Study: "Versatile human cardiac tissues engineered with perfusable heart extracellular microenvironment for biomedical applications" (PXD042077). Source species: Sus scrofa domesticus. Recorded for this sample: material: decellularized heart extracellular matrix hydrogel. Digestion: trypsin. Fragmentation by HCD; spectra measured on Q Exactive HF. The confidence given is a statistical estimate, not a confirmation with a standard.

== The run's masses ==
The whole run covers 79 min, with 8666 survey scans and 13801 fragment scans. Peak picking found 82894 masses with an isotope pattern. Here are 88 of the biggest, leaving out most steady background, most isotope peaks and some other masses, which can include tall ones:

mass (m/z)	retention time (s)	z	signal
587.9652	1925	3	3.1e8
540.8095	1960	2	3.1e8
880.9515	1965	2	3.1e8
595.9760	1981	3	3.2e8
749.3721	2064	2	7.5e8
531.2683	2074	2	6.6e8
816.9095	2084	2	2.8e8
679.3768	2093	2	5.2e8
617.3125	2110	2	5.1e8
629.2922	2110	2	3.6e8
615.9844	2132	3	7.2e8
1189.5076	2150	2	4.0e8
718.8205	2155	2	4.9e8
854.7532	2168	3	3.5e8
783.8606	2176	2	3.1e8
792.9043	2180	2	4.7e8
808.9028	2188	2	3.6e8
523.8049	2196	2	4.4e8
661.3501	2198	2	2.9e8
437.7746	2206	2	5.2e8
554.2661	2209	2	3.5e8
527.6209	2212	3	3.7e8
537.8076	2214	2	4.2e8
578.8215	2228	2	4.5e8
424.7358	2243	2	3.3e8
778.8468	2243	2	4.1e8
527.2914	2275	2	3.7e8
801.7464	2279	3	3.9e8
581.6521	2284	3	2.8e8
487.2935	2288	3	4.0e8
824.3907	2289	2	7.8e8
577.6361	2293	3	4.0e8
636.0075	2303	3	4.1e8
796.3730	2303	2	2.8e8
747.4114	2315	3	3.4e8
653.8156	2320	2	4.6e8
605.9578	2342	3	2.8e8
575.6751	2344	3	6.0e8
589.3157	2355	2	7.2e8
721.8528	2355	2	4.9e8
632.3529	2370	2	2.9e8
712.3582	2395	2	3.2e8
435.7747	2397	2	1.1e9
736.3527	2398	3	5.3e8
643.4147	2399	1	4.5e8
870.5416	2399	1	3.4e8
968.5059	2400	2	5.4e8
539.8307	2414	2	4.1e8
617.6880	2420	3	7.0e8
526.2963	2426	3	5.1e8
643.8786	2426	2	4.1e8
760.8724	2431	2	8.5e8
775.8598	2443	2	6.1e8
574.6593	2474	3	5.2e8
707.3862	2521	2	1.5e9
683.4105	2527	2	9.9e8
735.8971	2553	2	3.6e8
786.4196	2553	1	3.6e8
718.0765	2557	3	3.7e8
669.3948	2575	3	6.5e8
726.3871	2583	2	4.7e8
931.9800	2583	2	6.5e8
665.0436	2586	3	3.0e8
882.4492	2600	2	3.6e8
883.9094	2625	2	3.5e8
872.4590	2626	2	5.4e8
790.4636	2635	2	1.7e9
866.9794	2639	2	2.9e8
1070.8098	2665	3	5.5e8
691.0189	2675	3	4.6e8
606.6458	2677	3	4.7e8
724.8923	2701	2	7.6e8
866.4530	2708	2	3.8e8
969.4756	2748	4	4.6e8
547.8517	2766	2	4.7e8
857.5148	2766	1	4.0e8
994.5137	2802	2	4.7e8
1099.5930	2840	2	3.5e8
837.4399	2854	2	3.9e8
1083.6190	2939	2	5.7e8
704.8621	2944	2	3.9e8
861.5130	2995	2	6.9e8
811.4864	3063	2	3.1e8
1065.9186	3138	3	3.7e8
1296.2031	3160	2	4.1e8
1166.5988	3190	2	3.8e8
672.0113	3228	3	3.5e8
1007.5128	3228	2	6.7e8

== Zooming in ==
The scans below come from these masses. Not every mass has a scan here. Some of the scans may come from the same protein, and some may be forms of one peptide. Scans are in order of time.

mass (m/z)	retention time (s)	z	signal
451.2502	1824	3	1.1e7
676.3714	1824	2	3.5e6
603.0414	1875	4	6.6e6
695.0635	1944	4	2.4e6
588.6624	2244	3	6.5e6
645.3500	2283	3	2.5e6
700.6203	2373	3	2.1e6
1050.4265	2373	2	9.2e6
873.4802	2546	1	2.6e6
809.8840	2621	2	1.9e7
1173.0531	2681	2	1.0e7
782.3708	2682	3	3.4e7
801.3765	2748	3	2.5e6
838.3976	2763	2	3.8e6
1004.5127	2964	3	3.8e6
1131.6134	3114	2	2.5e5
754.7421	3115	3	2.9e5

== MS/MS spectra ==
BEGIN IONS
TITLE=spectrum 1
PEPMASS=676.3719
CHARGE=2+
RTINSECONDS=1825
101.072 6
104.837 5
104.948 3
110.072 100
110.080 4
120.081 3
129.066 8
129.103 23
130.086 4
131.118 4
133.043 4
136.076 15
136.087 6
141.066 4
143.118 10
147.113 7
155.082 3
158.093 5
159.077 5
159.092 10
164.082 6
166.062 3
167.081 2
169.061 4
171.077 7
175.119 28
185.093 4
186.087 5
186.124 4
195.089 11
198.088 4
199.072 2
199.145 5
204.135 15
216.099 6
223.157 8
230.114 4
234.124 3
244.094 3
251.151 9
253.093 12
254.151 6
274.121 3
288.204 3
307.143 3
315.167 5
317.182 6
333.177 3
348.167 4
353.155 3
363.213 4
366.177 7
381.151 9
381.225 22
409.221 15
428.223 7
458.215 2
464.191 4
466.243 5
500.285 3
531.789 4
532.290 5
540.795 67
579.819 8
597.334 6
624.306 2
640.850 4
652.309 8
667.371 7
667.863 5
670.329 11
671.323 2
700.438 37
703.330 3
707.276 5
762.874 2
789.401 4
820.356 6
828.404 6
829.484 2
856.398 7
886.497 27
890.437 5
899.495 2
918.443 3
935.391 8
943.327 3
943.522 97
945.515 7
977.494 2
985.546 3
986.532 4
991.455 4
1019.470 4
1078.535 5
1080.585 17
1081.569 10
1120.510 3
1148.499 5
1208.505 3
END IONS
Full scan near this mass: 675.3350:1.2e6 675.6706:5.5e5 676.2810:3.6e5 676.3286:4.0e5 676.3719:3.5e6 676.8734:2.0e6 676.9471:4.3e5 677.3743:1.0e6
Sequences that fit:
* ASLHGGEPTTILR	99%
From: Nidogen-1 (A0A8D0Z7S0)
Explained peaks:
110.072 → H immonium
141.066 → b2-H2O+
158.093 → y1-NH3+
159.077 → b2+
175.119 → y1+
195.089 → internal HG
223.157 → internal LH-CO
244.094 → internal GGE
251.151 → internal LH
254.151 → b3-H2O+
288.204 → y2+
366.177 → b8-H2O++
381.151 → internal HGGE
381.225 → a4+
409.221 → b4+
466.243 → b5+
531.789 → y10-H2O++
540.795 → y10++
597.334 → y11++
640.850 → y12++
652.309 → b7+
667.371 → parent-H2O++
667.863 → parent-NH3++
700.438 → y6+
829.484 → y7+
886.497 → y8+
943.522 → y9+
1080.585 → y10+

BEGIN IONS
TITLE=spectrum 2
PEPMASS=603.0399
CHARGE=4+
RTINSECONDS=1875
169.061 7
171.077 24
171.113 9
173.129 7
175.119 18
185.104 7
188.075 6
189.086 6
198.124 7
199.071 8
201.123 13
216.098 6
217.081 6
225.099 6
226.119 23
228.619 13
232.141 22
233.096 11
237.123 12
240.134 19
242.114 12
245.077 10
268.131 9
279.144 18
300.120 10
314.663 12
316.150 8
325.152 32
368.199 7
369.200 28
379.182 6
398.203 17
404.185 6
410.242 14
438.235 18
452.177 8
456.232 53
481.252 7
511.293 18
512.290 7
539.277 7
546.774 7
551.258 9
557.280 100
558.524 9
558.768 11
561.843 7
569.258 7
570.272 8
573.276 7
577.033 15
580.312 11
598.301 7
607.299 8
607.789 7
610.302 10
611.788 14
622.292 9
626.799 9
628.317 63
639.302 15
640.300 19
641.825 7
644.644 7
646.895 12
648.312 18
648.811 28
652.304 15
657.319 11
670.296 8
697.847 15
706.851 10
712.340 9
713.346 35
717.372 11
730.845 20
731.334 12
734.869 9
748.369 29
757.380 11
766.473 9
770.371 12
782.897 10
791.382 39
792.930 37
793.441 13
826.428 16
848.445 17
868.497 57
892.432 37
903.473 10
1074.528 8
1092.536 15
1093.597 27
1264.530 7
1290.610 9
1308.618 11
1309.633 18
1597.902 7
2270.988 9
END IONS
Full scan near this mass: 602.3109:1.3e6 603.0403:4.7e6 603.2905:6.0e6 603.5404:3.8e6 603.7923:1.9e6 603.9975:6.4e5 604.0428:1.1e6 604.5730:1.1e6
Sequences that fit: unassigned

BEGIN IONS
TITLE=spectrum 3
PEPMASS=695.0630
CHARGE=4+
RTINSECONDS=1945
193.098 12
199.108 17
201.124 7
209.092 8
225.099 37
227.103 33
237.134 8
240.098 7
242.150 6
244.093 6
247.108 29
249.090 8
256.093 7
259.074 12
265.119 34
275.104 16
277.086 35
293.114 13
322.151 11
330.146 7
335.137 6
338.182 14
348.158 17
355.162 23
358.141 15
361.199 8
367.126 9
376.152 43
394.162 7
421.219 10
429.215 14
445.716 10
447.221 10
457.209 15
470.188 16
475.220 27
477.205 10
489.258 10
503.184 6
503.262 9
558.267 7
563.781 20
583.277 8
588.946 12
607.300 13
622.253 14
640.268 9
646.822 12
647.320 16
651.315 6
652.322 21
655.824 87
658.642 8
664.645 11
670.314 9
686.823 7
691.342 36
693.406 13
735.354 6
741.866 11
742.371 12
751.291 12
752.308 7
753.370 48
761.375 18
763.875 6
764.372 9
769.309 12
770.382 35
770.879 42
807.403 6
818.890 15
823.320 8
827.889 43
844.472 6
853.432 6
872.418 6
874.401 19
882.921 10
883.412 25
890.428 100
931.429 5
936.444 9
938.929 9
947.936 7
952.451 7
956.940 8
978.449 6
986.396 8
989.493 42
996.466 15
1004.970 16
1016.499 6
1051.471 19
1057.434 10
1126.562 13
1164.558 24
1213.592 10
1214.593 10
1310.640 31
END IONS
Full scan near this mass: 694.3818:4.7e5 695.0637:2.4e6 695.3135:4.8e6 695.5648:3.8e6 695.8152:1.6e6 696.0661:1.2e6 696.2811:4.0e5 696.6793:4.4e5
Sequences that fit:
* EYTVM[Oxidation]EPEQDGTAPSHVHTYQWR	99%
From: Nidogen-1 (A0A8D0Z7S0)
Explained peaks:
199.108 → internal EP-CO
201.124 → internal TV
209.092 → internal EP-H2O
225.099 → internal SH
227.103 → internal EP
237.134 → internal HV
244.093 → internal QD
249.090 → internal M[Oxidation]E-CO
259.074 → internal M[Oxidation]E-H2O
265.119 → a2+
275.104 → b2-H2O+
277.086 → internal M[Oxidation]E
293.114 → b2+
322.151 → internal PSH
330.146 → internal TVM[Oxidation]-H2O
338.182 → internal VHT
348.158 → internal TVM[Oxidation]
355.162 → internal PEQ
361.199 → y2+
376.152 → b3-H2O+
394.162 → b3+
421.219 → internal PSHV
445.716 → y6++
470.188 → internal PEQD
475.220 → b4-H2O+
477.205 → internal TVM[Oxidation]E
489.258 → y3+
503.184 → internal M[Oxidation]EPE
563.781 → y8++
607.300 → y9++
622.253 → b5-H2O+
640.268 → b5+
646.822 → y10-H2O++
647.320 → y10-H2O++ isotope
652.322 → y4+
655.824 → y10++
670.314 → y17+++
691.342 → y11++
735.354 → y5-H2O+
741.866 → y12++
742.371 → y12++ isotope
751.291 → b6-H2O+
753.370 → y5+
761.375 → y13-H2O++
769.309 → b6+
770.382 → y13++
770.879 → y13++ isotope
818.890 → y14-H2O++
827.889 → y14++
872.418 → y6-H2O+
882.921 → y15-H2O++
890.428 → y6+
947.936 → y16-NH3++
989.493 → y7+
996.466 → y17-NH3++
1004.970 → y17++
1126.562 → y8+
1213.592 → y9+
1214.593 → y9+ isotope
1310.640 → y10+

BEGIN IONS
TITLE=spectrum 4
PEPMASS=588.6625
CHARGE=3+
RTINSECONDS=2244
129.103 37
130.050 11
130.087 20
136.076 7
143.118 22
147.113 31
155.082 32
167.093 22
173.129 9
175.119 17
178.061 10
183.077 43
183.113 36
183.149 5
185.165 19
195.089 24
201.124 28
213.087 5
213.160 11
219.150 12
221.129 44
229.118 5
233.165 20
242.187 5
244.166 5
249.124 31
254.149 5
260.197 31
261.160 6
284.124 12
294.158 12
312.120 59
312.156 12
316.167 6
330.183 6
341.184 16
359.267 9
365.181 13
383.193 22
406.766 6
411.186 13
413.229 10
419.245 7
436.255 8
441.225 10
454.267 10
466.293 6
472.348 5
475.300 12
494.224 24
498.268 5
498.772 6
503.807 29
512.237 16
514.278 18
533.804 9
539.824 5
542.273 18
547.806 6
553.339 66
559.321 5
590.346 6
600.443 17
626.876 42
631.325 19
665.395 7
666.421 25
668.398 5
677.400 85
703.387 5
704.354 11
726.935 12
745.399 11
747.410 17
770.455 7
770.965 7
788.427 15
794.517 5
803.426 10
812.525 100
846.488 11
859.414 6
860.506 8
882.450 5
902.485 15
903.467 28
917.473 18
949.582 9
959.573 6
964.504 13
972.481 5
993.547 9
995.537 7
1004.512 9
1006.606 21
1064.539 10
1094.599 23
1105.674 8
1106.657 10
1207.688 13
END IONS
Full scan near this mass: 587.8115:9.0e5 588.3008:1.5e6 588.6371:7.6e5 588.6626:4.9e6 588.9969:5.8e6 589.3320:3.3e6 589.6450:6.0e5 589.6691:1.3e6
Sequences that fit:
* [Gln->pyro-Glu]-QAEVTFVGHPDKLVIK	99%
From: Nidogen-1 (A0A8D0Z7S0)
Explained peaks:
129.103 → y1-H2O+
130.087 → y1-NH3+
147.113 → y1+
155.082 → a2+
167.093 → internal GH-CO
173.129 → internal VT-CO
183.077 → b2+
183.113 → internal VT-H2O
185.165 → internal LV-CO
195.089 → internal GH
201.124 → internal VT
213.087 → internal PD
213.160 → internal LV
221.129 → internal TF-CO
229.118 → internal EV
242.187 → y2-H2O+
249.124 → internal TF
260.197 → y2+
284.124 → a3+
294.158 → internal VGH
312.120 → b3+
341.184 → internal PDK
359.267 → y3+
383.193 → a4+
406.766 → y7++
411.186 → b4+
441.225 → internal FVGH
454.267 → internal PDKL
466.293 → y8-H2O++
472.348 → y4+
475.300 → y8++
494.224 → b5-H2O+
503.807 → y9++
512.237 → b5+
553.339 → y10++
600.443 → y5+
626.876 → y11++
666.421 → internal PDKLVI
668.398 → y12-H2O++
677.400 → y12++
726.935 → y13++
794.517 → y7-H2O+
812.525 → y7+
949.582 → y8+
1006.606 → y9+
1105.674 → y10+

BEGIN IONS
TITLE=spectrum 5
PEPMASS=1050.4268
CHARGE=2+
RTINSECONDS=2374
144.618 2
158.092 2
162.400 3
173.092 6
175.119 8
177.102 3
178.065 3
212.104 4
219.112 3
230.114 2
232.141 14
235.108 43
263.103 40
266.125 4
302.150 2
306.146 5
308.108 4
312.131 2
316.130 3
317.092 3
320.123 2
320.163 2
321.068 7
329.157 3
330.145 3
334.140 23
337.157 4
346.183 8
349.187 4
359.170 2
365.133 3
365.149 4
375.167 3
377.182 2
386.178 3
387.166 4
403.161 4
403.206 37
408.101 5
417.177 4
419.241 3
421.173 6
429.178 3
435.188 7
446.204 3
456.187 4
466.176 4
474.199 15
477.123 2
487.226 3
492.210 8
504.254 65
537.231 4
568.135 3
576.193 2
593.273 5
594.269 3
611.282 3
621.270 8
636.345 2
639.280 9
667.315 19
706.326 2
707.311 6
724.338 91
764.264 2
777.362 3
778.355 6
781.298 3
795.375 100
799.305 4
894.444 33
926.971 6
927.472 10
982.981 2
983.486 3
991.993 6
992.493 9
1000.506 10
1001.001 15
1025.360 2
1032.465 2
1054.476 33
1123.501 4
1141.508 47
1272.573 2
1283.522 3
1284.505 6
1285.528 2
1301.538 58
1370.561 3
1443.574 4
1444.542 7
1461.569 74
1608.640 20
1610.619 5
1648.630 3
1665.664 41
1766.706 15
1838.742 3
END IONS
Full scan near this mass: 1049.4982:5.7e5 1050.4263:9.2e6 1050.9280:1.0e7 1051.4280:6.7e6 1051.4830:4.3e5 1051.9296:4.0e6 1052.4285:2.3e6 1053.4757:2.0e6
Sequences that fit:
* DFATGFC[Carbamidomethyl]C[Carbamidomethyl]SC[Carbamidomethyl]VAGYTGNGR	99%
From: Nidogen-1 (A0A8D0Z7S0)
Explained peaks:
158.092 → y1-NH3+
173.092 → internal AT
175.119 → y1+
212.104 → internal ATG-H2O
219.112 → internal FA
230.114 → internal ATG
232.141 → y2+
235.108 → a2+
263.103 → b2+
302.150 → internal FAT-H2O
306.146 → a3+
308.108 → internal FC[Carbamidomethyl]
316.130 → b3-H2O+
320.163 → internal FAT
321.068 → internal C[Carbamidomethyl]C[Carbamidomethyl]
329.157 → y3-NH3+
334.140 → b3+
346.183 → y3+
377.182 → internal FATG
386.178 → y4-NH3+
403.206 → y4+
408.101 → internal C[Carbamidomethyl]C[Carbamidomethyl]S
417.177 → b4-H2O+
435.188 → b4+
466.176 → internal TGFC[Carbamidomethyl]
474.199 → b5-H2O+
487.226 → y5-NH3+
492.210 → b5+
504.254 → y5+
568.135 → internal C[Carbamidomethyl]C[Carbamidomethyl]SC[Carbamidomethyl]
611.282 → a6+
621.270 → b6-H2O+
639.280 → b6+
667.315 → y6+
706.326 → y7-H2O+
707.311 → y7-NH3+
724.338 → y7+
777.362 → y8-H2O+
778.355 → y8-NH3+
781.298 → b7-H2O+
795.375 → y8+
799.305 → b7+
894.444 → y9+
1054.476 → y10+
1123.501 → y11-H2O+
1141.508 → y11+
1283.522 → y12-H2O+
1284.505 → y12-NH3+
1301.538 → y12+
1444.542 → y13-NH3+
1461.569 → y13+
1608.640 → y14+
1648.630 → y15-NH3+
1665.664 → y15+
1766.706 → y16+

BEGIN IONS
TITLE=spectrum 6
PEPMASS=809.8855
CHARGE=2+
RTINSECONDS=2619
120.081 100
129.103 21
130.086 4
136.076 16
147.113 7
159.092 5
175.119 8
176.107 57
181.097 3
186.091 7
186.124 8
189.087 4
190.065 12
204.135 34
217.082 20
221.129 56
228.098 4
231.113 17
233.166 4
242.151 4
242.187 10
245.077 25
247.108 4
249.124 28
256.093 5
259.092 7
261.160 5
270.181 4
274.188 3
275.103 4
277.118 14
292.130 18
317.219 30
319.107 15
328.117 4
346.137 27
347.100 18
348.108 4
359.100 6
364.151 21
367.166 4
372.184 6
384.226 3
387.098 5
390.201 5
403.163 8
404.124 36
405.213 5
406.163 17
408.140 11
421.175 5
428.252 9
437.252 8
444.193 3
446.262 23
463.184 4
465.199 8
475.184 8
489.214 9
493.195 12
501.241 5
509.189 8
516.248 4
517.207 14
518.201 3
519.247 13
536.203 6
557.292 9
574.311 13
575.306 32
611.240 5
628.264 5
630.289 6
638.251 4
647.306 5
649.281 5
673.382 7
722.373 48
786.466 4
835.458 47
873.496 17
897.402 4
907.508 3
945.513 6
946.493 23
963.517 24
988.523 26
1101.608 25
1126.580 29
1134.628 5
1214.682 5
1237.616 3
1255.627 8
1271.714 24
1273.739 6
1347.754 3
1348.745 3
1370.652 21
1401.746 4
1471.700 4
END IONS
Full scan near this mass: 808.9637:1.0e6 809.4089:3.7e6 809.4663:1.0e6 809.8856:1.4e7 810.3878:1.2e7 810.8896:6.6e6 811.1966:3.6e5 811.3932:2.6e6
Sequences that fit:
* FTDEYQLFEELGK	99%
From: Calcium/calmodulin-dependent protein kinase type II subunit delta (CAMK2D, Q95266)
Explained peaks:
120.081 → F immonium
129.103 → y1-H2O+
130.086 → y1-NH3+
136.076 → Y immonium
147.113 → y1+
186.124 → y2-H2O+
189.087 → internal TD-CO
204.135 → y2+
217.082 → internal TD
221.129 → a2+
231.113 → b2-H2O+
233.166 → internal LF-CO
242.151 → internal QL
245.077 → internal DE
249.124 → b2+
259.092 → internal EE
261.160 → internal LF
277.118 → internal FE
292.130 → internal YQ
317.219 → y3+
346.137 → b3-H2O+
364.151 → b3+
390.201 → internal LFE
403.163 → internal EYQ-H2O
405.213 → internal YQL
406.163 → internal FEE
408.140 → internal DEY
421.175 → internal EYQ
428.252 → y4-H2O+
446.262 → y4+
465.199 → a4+
475.184 → b4-H2O+
493.195 → b4+
509.189 → internal TDEY
519.247 → internal LFEE
536.203 → internal DEYQ
557.292 → y5-H2O+
575.306 → y5+
638.251 → b5-H2O+
722.373 → y6+
835.458 → y7+
897.402 → b7+
945.513 → y8-H2O+
946.493 → y8-NH3+
963.517 → y8+
1126.580 → y9+
1237.616 → y10-H2O+
1255.627 → y10+
1370.652 → y11+
1471.700 → y12+

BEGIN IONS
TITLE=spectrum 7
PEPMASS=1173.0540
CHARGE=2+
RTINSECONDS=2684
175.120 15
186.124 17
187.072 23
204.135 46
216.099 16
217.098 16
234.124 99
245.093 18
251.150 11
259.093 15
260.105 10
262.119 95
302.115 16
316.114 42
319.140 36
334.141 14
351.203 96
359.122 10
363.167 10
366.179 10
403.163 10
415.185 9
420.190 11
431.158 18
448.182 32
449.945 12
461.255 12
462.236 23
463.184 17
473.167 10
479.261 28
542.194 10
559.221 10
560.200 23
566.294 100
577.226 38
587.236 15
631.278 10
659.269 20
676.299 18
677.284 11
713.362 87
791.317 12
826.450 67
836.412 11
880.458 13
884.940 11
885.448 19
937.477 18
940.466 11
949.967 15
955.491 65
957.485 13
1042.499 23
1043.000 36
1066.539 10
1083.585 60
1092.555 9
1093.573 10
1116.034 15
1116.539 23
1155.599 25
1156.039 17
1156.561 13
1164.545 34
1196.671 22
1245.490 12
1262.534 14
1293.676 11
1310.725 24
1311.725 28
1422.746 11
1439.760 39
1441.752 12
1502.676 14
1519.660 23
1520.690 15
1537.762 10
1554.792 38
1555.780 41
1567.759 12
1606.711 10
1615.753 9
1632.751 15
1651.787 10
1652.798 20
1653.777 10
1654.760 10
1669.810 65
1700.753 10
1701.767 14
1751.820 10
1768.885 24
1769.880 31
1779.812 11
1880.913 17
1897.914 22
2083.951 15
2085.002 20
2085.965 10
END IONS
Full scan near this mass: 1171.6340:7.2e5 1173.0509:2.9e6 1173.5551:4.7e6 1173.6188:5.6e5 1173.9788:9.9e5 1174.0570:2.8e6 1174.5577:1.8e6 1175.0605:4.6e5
Sequences that fit:
* NFGEEVDDENLKELFSQFGK	99%
From: Polyadenylate-binding protein (PABPC4, A0A8D1HZI4)
Explained peaks:
186.124 → y2-H2O+
187.072 → internal GE
204.135 → y2+
216.099 → internal SQ
234.124 → a2+
245.093 → b2-NH3+
259.093 → internal EE
262.119 → b2+
302.115 → b3-NH3+
316.114 → internal GEE
319.140 → b3+
334.141 → internal FGE
351.203 → y3+
359.122 → internal DEN
363.167 → internal FSQ
415.185 → internal GEEV
420.190 → a4+
431.158 → b4-NH3+
448.182 → b4+
461.255 → y4-H2O+
462.236 → y4-NH3+
463.184 → internal FGEE
479.261 → y4+
559.221 → b5-H2O+
560.200 → b5-NH3+
566.294 → y5+
577.226 → b5+
659.269 → b6-NH3+
676.299 → b6+
713.362 → y6+
791.317 → b7+
826.450 → y7+
884.940 → y15++
885.448 → y15++ isotope
937.477 → y8-H2O+
940.466 → y16-H2O++
955.491 → y8+
1042.499 → y18++
1043.000 → y18++ isotope
1083.585 → y9+
1116.034 → y19++
1116.539 → y19++ isotope
1164.545 → parent-NH3++
1196.671 → y10+
1245.490 → b11-NH3+
1262.534 → b11+
1293.676 → y11-NH3+
1310.725 → y11+
1311.725 → y11+ isotope
1422.746 → y12-NH3+
1439.760 → y12+
1519.660 → b13+
1537.762 → y13-NH3+
1554.792 → y13+
1632.751 → b14+
1651.787 → y14-H2O+
1652.798 → y14-NH3+
1669.810 → y14+
1751.820 → a15+
1768.885 → y15+
1769.880 → y15+ isotope
1779.812 → b15+
1880.913 → y16-NH3+
1897.914 → y16+

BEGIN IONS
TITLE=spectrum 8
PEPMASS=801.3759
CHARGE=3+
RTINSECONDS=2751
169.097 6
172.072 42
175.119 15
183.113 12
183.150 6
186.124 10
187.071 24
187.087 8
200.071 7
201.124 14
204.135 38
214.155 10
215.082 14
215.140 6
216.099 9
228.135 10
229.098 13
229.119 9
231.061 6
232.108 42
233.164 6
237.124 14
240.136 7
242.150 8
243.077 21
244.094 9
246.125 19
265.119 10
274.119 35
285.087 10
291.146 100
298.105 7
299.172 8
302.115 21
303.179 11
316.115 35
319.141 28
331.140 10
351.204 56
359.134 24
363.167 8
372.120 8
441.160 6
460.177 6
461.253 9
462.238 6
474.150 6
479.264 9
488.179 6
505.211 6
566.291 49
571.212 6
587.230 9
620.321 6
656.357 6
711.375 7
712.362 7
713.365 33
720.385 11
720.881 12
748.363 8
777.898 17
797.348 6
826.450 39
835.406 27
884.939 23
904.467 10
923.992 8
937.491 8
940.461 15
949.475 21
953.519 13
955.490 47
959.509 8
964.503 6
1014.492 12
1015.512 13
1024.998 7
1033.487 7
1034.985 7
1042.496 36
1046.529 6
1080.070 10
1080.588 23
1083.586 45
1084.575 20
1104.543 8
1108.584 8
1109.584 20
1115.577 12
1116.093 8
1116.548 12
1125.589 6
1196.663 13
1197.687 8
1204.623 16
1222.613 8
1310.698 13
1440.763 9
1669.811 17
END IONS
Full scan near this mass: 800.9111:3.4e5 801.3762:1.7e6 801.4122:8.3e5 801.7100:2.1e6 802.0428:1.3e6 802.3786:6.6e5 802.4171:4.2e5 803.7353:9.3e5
Compared with scan 7, this peptide measures about 57.01 Da heavier. The peaks in common include scan 7's y7+, y8+, y9+, y10+, y11+, y14+, y15++ and y18++. Moved by the same mass: that scan's b2+ to 319.141.
Sequences that fit:
* [Carbamidomethyl]-NFGEEVDDENLKELFSQFGK	55%
From: Polyadenylate-binding protein (PABPC4, A0A8D1HZI4), if the peptide is right
Explained peaks:
172.072 → b1+
186.124 → y2-H2O+
187.071 → internal GE
201.124 → internal EV-CO
204.135 → y2+
216.099 → internal SQ
228.135 → internal NL
229.119 → internal EV
231.061 → internal DD
240.136 → y4++
244.094 → internal EN
291.146 → a2+
298.105 → internal GEE-H2O
302.115 → b2-NH3+
316.115 → internal GEE
319.141 → b2+
351.204 → y3+
359.134 → b3-NH3+
363.167 → internal FSQ
461.253 → y4-H2O+
462.238 → y4-NH3+
474.150 → internal DDEN
479.264 → y4+
488.179 → b4-NH3+
505.211 → b4+
566.291 → y5+
711.375 → y12-H2O++
713.365 → y6+
720.385 → y12++
720.881 → y12++ isotope
777.898 → y13++
826.450 → y7+
835.406 → y14++
884.939 → y15++
937.491 → y8-H2O+
940.461 → y16-H2O++
949.475 → y16++
955.490 → y8+
1033.487 → y18-H2O++
1042.496 → y18++
1083.586 → y9+
1196.663 → y10+
1310.698 → y11+
1669.811 → y14+

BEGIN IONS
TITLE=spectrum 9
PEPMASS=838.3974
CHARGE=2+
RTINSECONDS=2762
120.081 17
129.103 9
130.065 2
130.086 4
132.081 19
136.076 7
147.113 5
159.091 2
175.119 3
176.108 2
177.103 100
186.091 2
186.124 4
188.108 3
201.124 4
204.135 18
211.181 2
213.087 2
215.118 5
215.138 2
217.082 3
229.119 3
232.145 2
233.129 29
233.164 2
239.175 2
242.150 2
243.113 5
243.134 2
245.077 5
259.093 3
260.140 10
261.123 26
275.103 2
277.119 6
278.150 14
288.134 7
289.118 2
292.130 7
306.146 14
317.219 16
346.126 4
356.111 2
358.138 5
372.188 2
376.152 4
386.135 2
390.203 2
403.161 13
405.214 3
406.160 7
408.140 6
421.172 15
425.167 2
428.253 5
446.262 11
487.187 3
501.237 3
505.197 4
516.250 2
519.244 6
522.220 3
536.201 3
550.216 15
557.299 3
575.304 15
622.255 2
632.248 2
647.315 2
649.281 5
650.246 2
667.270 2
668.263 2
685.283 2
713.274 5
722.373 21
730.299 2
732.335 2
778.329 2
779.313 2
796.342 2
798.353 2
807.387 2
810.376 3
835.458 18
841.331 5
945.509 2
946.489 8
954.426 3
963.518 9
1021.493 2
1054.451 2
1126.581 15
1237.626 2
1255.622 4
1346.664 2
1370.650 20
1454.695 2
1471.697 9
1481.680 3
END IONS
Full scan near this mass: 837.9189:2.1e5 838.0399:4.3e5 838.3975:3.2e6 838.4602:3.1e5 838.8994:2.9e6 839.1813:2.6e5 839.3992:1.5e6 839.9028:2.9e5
Compared with scan 6, this peptide measures about 57.02 Da heavier. Recurring here: scan 6's y5+, y6+, y7+, y8+, y9+, y10+, y11+ and y12+. Moved by the same mass: that scan's b2+ to 306.146, b3+ to 421.172, b4+ to 550.216, b7+ to 954.426.
Sequences that fit:
* [Carbamidomethyl]-FTDEYQLFEELGK	85%
From: Calcium/calmodulin-dependent protein kinase type II subunit delta (CAMK2D, Q95266)
Explained peaks:
120.081 → F immonium
129.103 → y1-H2O+
130.086 → y1-NH3+
136.076 → Y immonium
147.113 → y1+
177.103 → a1+
186.124 → y2-H2O+
204.135 → y2+
215.138 → internal EL-CO
217.082 → internal TD
242.150 → internal QL
243.134 → internal EL
245.077 → internal DE
259.093 → internal EE
277.119 → internal FE
278.150 → a2+
288.134 → b2-H2O+
292.130 → internal YQ
306.146 → b2+
317.219 → y3+
346.126 → internal TDE
390.203 → internal LFE
403.161 → b3-H2O+
405.214 → internal YQL
406.160 → internal FEE
408.140 → internal DEY
421.172 → b3+
428.253 → y4-H2O+
446.262 → y4+
519.244 → internal LFEE
522.220 → a4+
536.201 → internal DEYQ
550.216 → b4+
557.299 → y5-H2O+
575.304 → y5+
685.283 → a5+
713.274 → b5+
722.373 → y6+
835.458 → y7+
841.331 → b6+
945.509 → y8-H2O+
946.489 → y8-NH3+
954.426 → b7+
963.518 → y8+
1126.581 → y9+
1255.622 → y10+
1370.650 → y11+
1471.697 → y12+

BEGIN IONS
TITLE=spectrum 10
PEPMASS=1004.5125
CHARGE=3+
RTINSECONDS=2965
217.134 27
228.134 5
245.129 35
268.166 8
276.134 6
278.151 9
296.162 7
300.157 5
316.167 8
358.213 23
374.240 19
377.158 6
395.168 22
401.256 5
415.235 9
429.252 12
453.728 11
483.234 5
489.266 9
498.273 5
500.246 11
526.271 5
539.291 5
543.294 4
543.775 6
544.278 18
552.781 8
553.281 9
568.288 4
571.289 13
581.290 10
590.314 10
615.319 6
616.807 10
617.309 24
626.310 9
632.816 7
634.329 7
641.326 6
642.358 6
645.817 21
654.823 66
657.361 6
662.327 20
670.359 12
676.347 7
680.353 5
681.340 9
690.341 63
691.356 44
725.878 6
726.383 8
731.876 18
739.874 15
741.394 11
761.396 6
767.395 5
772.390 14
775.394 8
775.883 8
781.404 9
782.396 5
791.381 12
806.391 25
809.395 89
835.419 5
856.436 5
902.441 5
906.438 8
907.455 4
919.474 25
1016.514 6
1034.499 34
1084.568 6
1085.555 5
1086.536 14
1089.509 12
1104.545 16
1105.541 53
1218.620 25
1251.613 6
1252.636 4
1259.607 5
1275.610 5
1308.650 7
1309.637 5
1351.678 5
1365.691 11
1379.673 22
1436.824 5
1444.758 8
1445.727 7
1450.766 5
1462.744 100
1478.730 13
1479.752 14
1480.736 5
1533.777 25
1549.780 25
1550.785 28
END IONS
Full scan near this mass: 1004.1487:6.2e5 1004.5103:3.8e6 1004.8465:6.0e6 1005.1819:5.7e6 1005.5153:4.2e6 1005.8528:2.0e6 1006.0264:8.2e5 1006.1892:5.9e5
Sequences that fit:
* EAH[Carbamidomethyl]PGLFPPTFGAVAPFLADLDTTDGLGK	60%
* [Carbamidomethyl]-EAHPGLFPPTFGAVAPFLADLDTTDGLGK	5%
* E[Carbamidomethyl]AHPGLFPPTFGAVAPFLADLDTTDGLGK	5%
Too few site-determining ions to place the modification firmly.
From: Nidogen-1 (A0A8D0Z7S0), if the peptide is right
Explained peaks, assuming the first:
217.134 → internal FP-CO
228.134 → internal GAV
245.129 → internal FP
268.166 → internal PGL
276.134 → internal FGA
278.151 → internal PPT-H2O
296.162 → internal PPT
300.157 → internal LAD
316.167 → internal APF
358.213 → internal LFP
374.240 → y4+
377.158 → b3-H2O+
395.168 → b3+
415.235 → internal PGLF
429.252 → internal APFL
453.728 → b8++
489.266 → y5+
543.775 → b10-H2O++
544.278 → internal PFLAD
552.781 → b10++
553.281 → b10++ isotope
571.289 → internal PPTFGA
590.314 → y6+
617.309 → b11-H2O++
626.310 → b11++
634.329 → a6+
645.817 → b12-H2O++
654.823 → b12++
657.361 → internal PFLADL
662.327 → b6+
681.340 → b13-H2O++
690.341 → b13++
691.356 → y7+
731.876 → y14++
739.874 → b14++
767.395 → y15++
775.394 → b15++
781.404 → a7+
791.381 → b7-H2O+
806.391 → y8+
809.395 → b7+
902.441 → y9-NH3+
906.438 → b8+
919.474 → y9+
1034.499 → y10+
1086.536 → b10-H2O+
1104.545 → b10+
1105.541 → y11+
1218.620 → y12+
1251.613 → b11+
1308.650 → b12+
1351.678 → a13+
1365.691 → y13+
1379.673 → b13+
1445.727 → y14-NH3+
1462.744 → y14+
1478.730 → b14+
1533.777 → y15+
1549.780 → b15+
1550.785 → b15+ isotope

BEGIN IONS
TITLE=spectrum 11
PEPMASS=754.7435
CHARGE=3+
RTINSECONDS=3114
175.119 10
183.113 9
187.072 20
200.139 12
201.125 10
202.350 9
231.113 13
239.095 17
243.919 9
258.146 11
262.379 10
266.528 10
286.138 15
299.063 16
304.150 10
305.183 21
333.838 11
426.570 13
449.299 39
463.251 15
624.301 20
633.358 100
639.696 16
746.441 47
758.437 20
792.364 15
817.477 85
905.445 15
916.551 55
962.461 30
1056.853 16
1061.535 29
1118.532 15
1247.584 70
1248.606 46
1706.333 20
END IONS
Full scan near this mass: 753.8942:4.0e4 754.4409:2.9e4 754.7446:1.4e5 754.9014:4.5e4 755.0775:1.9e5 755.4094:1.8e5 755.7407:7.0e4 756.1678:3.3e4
Sequences that fit:
* IPFDVGFEGVGEVVALGLSASAK	99%
From: 15-oxoprostaglandin 13-reductase (PTGR3, A0A287A6F5)
Explained peaks:
187.072 → internal EG
200.139 → y2-H2O+
201.125 → y2-NH3+
258.146 → internal GLS
286.138 → internal EGV
305.183 → y3+
463.251 → y5+
633.358 → y7+
746.441 → y8+
817.477 → y9+
905.445 → b8+
916.551 → y10+
962.461 → b9+
1061.535 → b10+
1247.584 → b12+

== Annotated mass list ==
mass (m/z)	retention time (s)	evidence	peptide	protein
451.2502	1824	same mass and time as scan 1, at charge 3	ASLHGGEPTTILR	Nidogen-1 (A0A8D0Z7S0)
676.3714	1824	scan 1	ASLHGGEPTTILR	Nidogen-1 (A0A8D0Z7S0)
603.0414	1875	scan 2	not assigned	-
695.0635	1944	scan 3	EYTVM[Oxidation]EPEQDGTAPSHVHTYQWR	Nidogen-1 (A0A8D0Z7S0)
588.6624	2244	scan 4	[Gln->pyro-Glu]-QAEVTFVGHPDKLVIK	Nidogen-1 (A0A8D0Z7S0)
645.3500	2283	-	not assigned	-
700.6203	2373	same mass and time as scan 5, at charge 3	DFATGFC[Carbamidomethyl]C[Carbamidomethyl]SC[Carbamidomethyl]VAGYTGNGR	Nidogen-1 (A0A8D0Z7S0)
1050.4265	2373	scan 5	DFATGFC[Carbamidomethyl]C[Carbamidomethyl]SC[Carbamidomethyl]VAGYTGNGR	Nidogen-1 (A0A8D0Z7S0)
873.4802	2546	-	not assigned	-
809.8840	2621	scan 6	FTDEYQLFEELGK	CAMK2D
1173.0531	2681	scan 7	NFGEEVDDENLKELFSQFGK	PABPC4
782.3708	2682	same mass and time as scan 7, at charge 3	NFGEEVDDENLKELFSQFGK	PABPC4
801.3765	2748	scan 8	[Carbamidomethyl]-NFGEEVDDENLKELFSQFGK (uncertain)	PABPC4, if the peptide is right
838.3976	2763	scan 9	[Carbamidomethyl]-FTDEYQLFEELGK	CAMK2D
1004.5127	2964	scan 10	EAH[Carbamidomethyl]PGLFPPTFGAVAPFLADLDTTDGLGK (uncertain)	Nidogen-1 (A0A8D0Z7S0), if the peptide is right
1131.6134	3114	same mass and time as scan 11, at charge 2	IPFDVGFEGVGEVVALGLSASAK	PTGR3
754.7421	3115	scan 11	IPFDVGFEGVGEVVALGLSASAK	PTGR3

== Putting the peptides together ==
- Scans 1, 3, 4 and 5: 4 peptides of Nidogen-1 (A0A8D0Z7S0). These scans cover residues 402-420, 516-531, 585-607 and 999-1011 of its 1241 residues. Scan 10 may belong here too.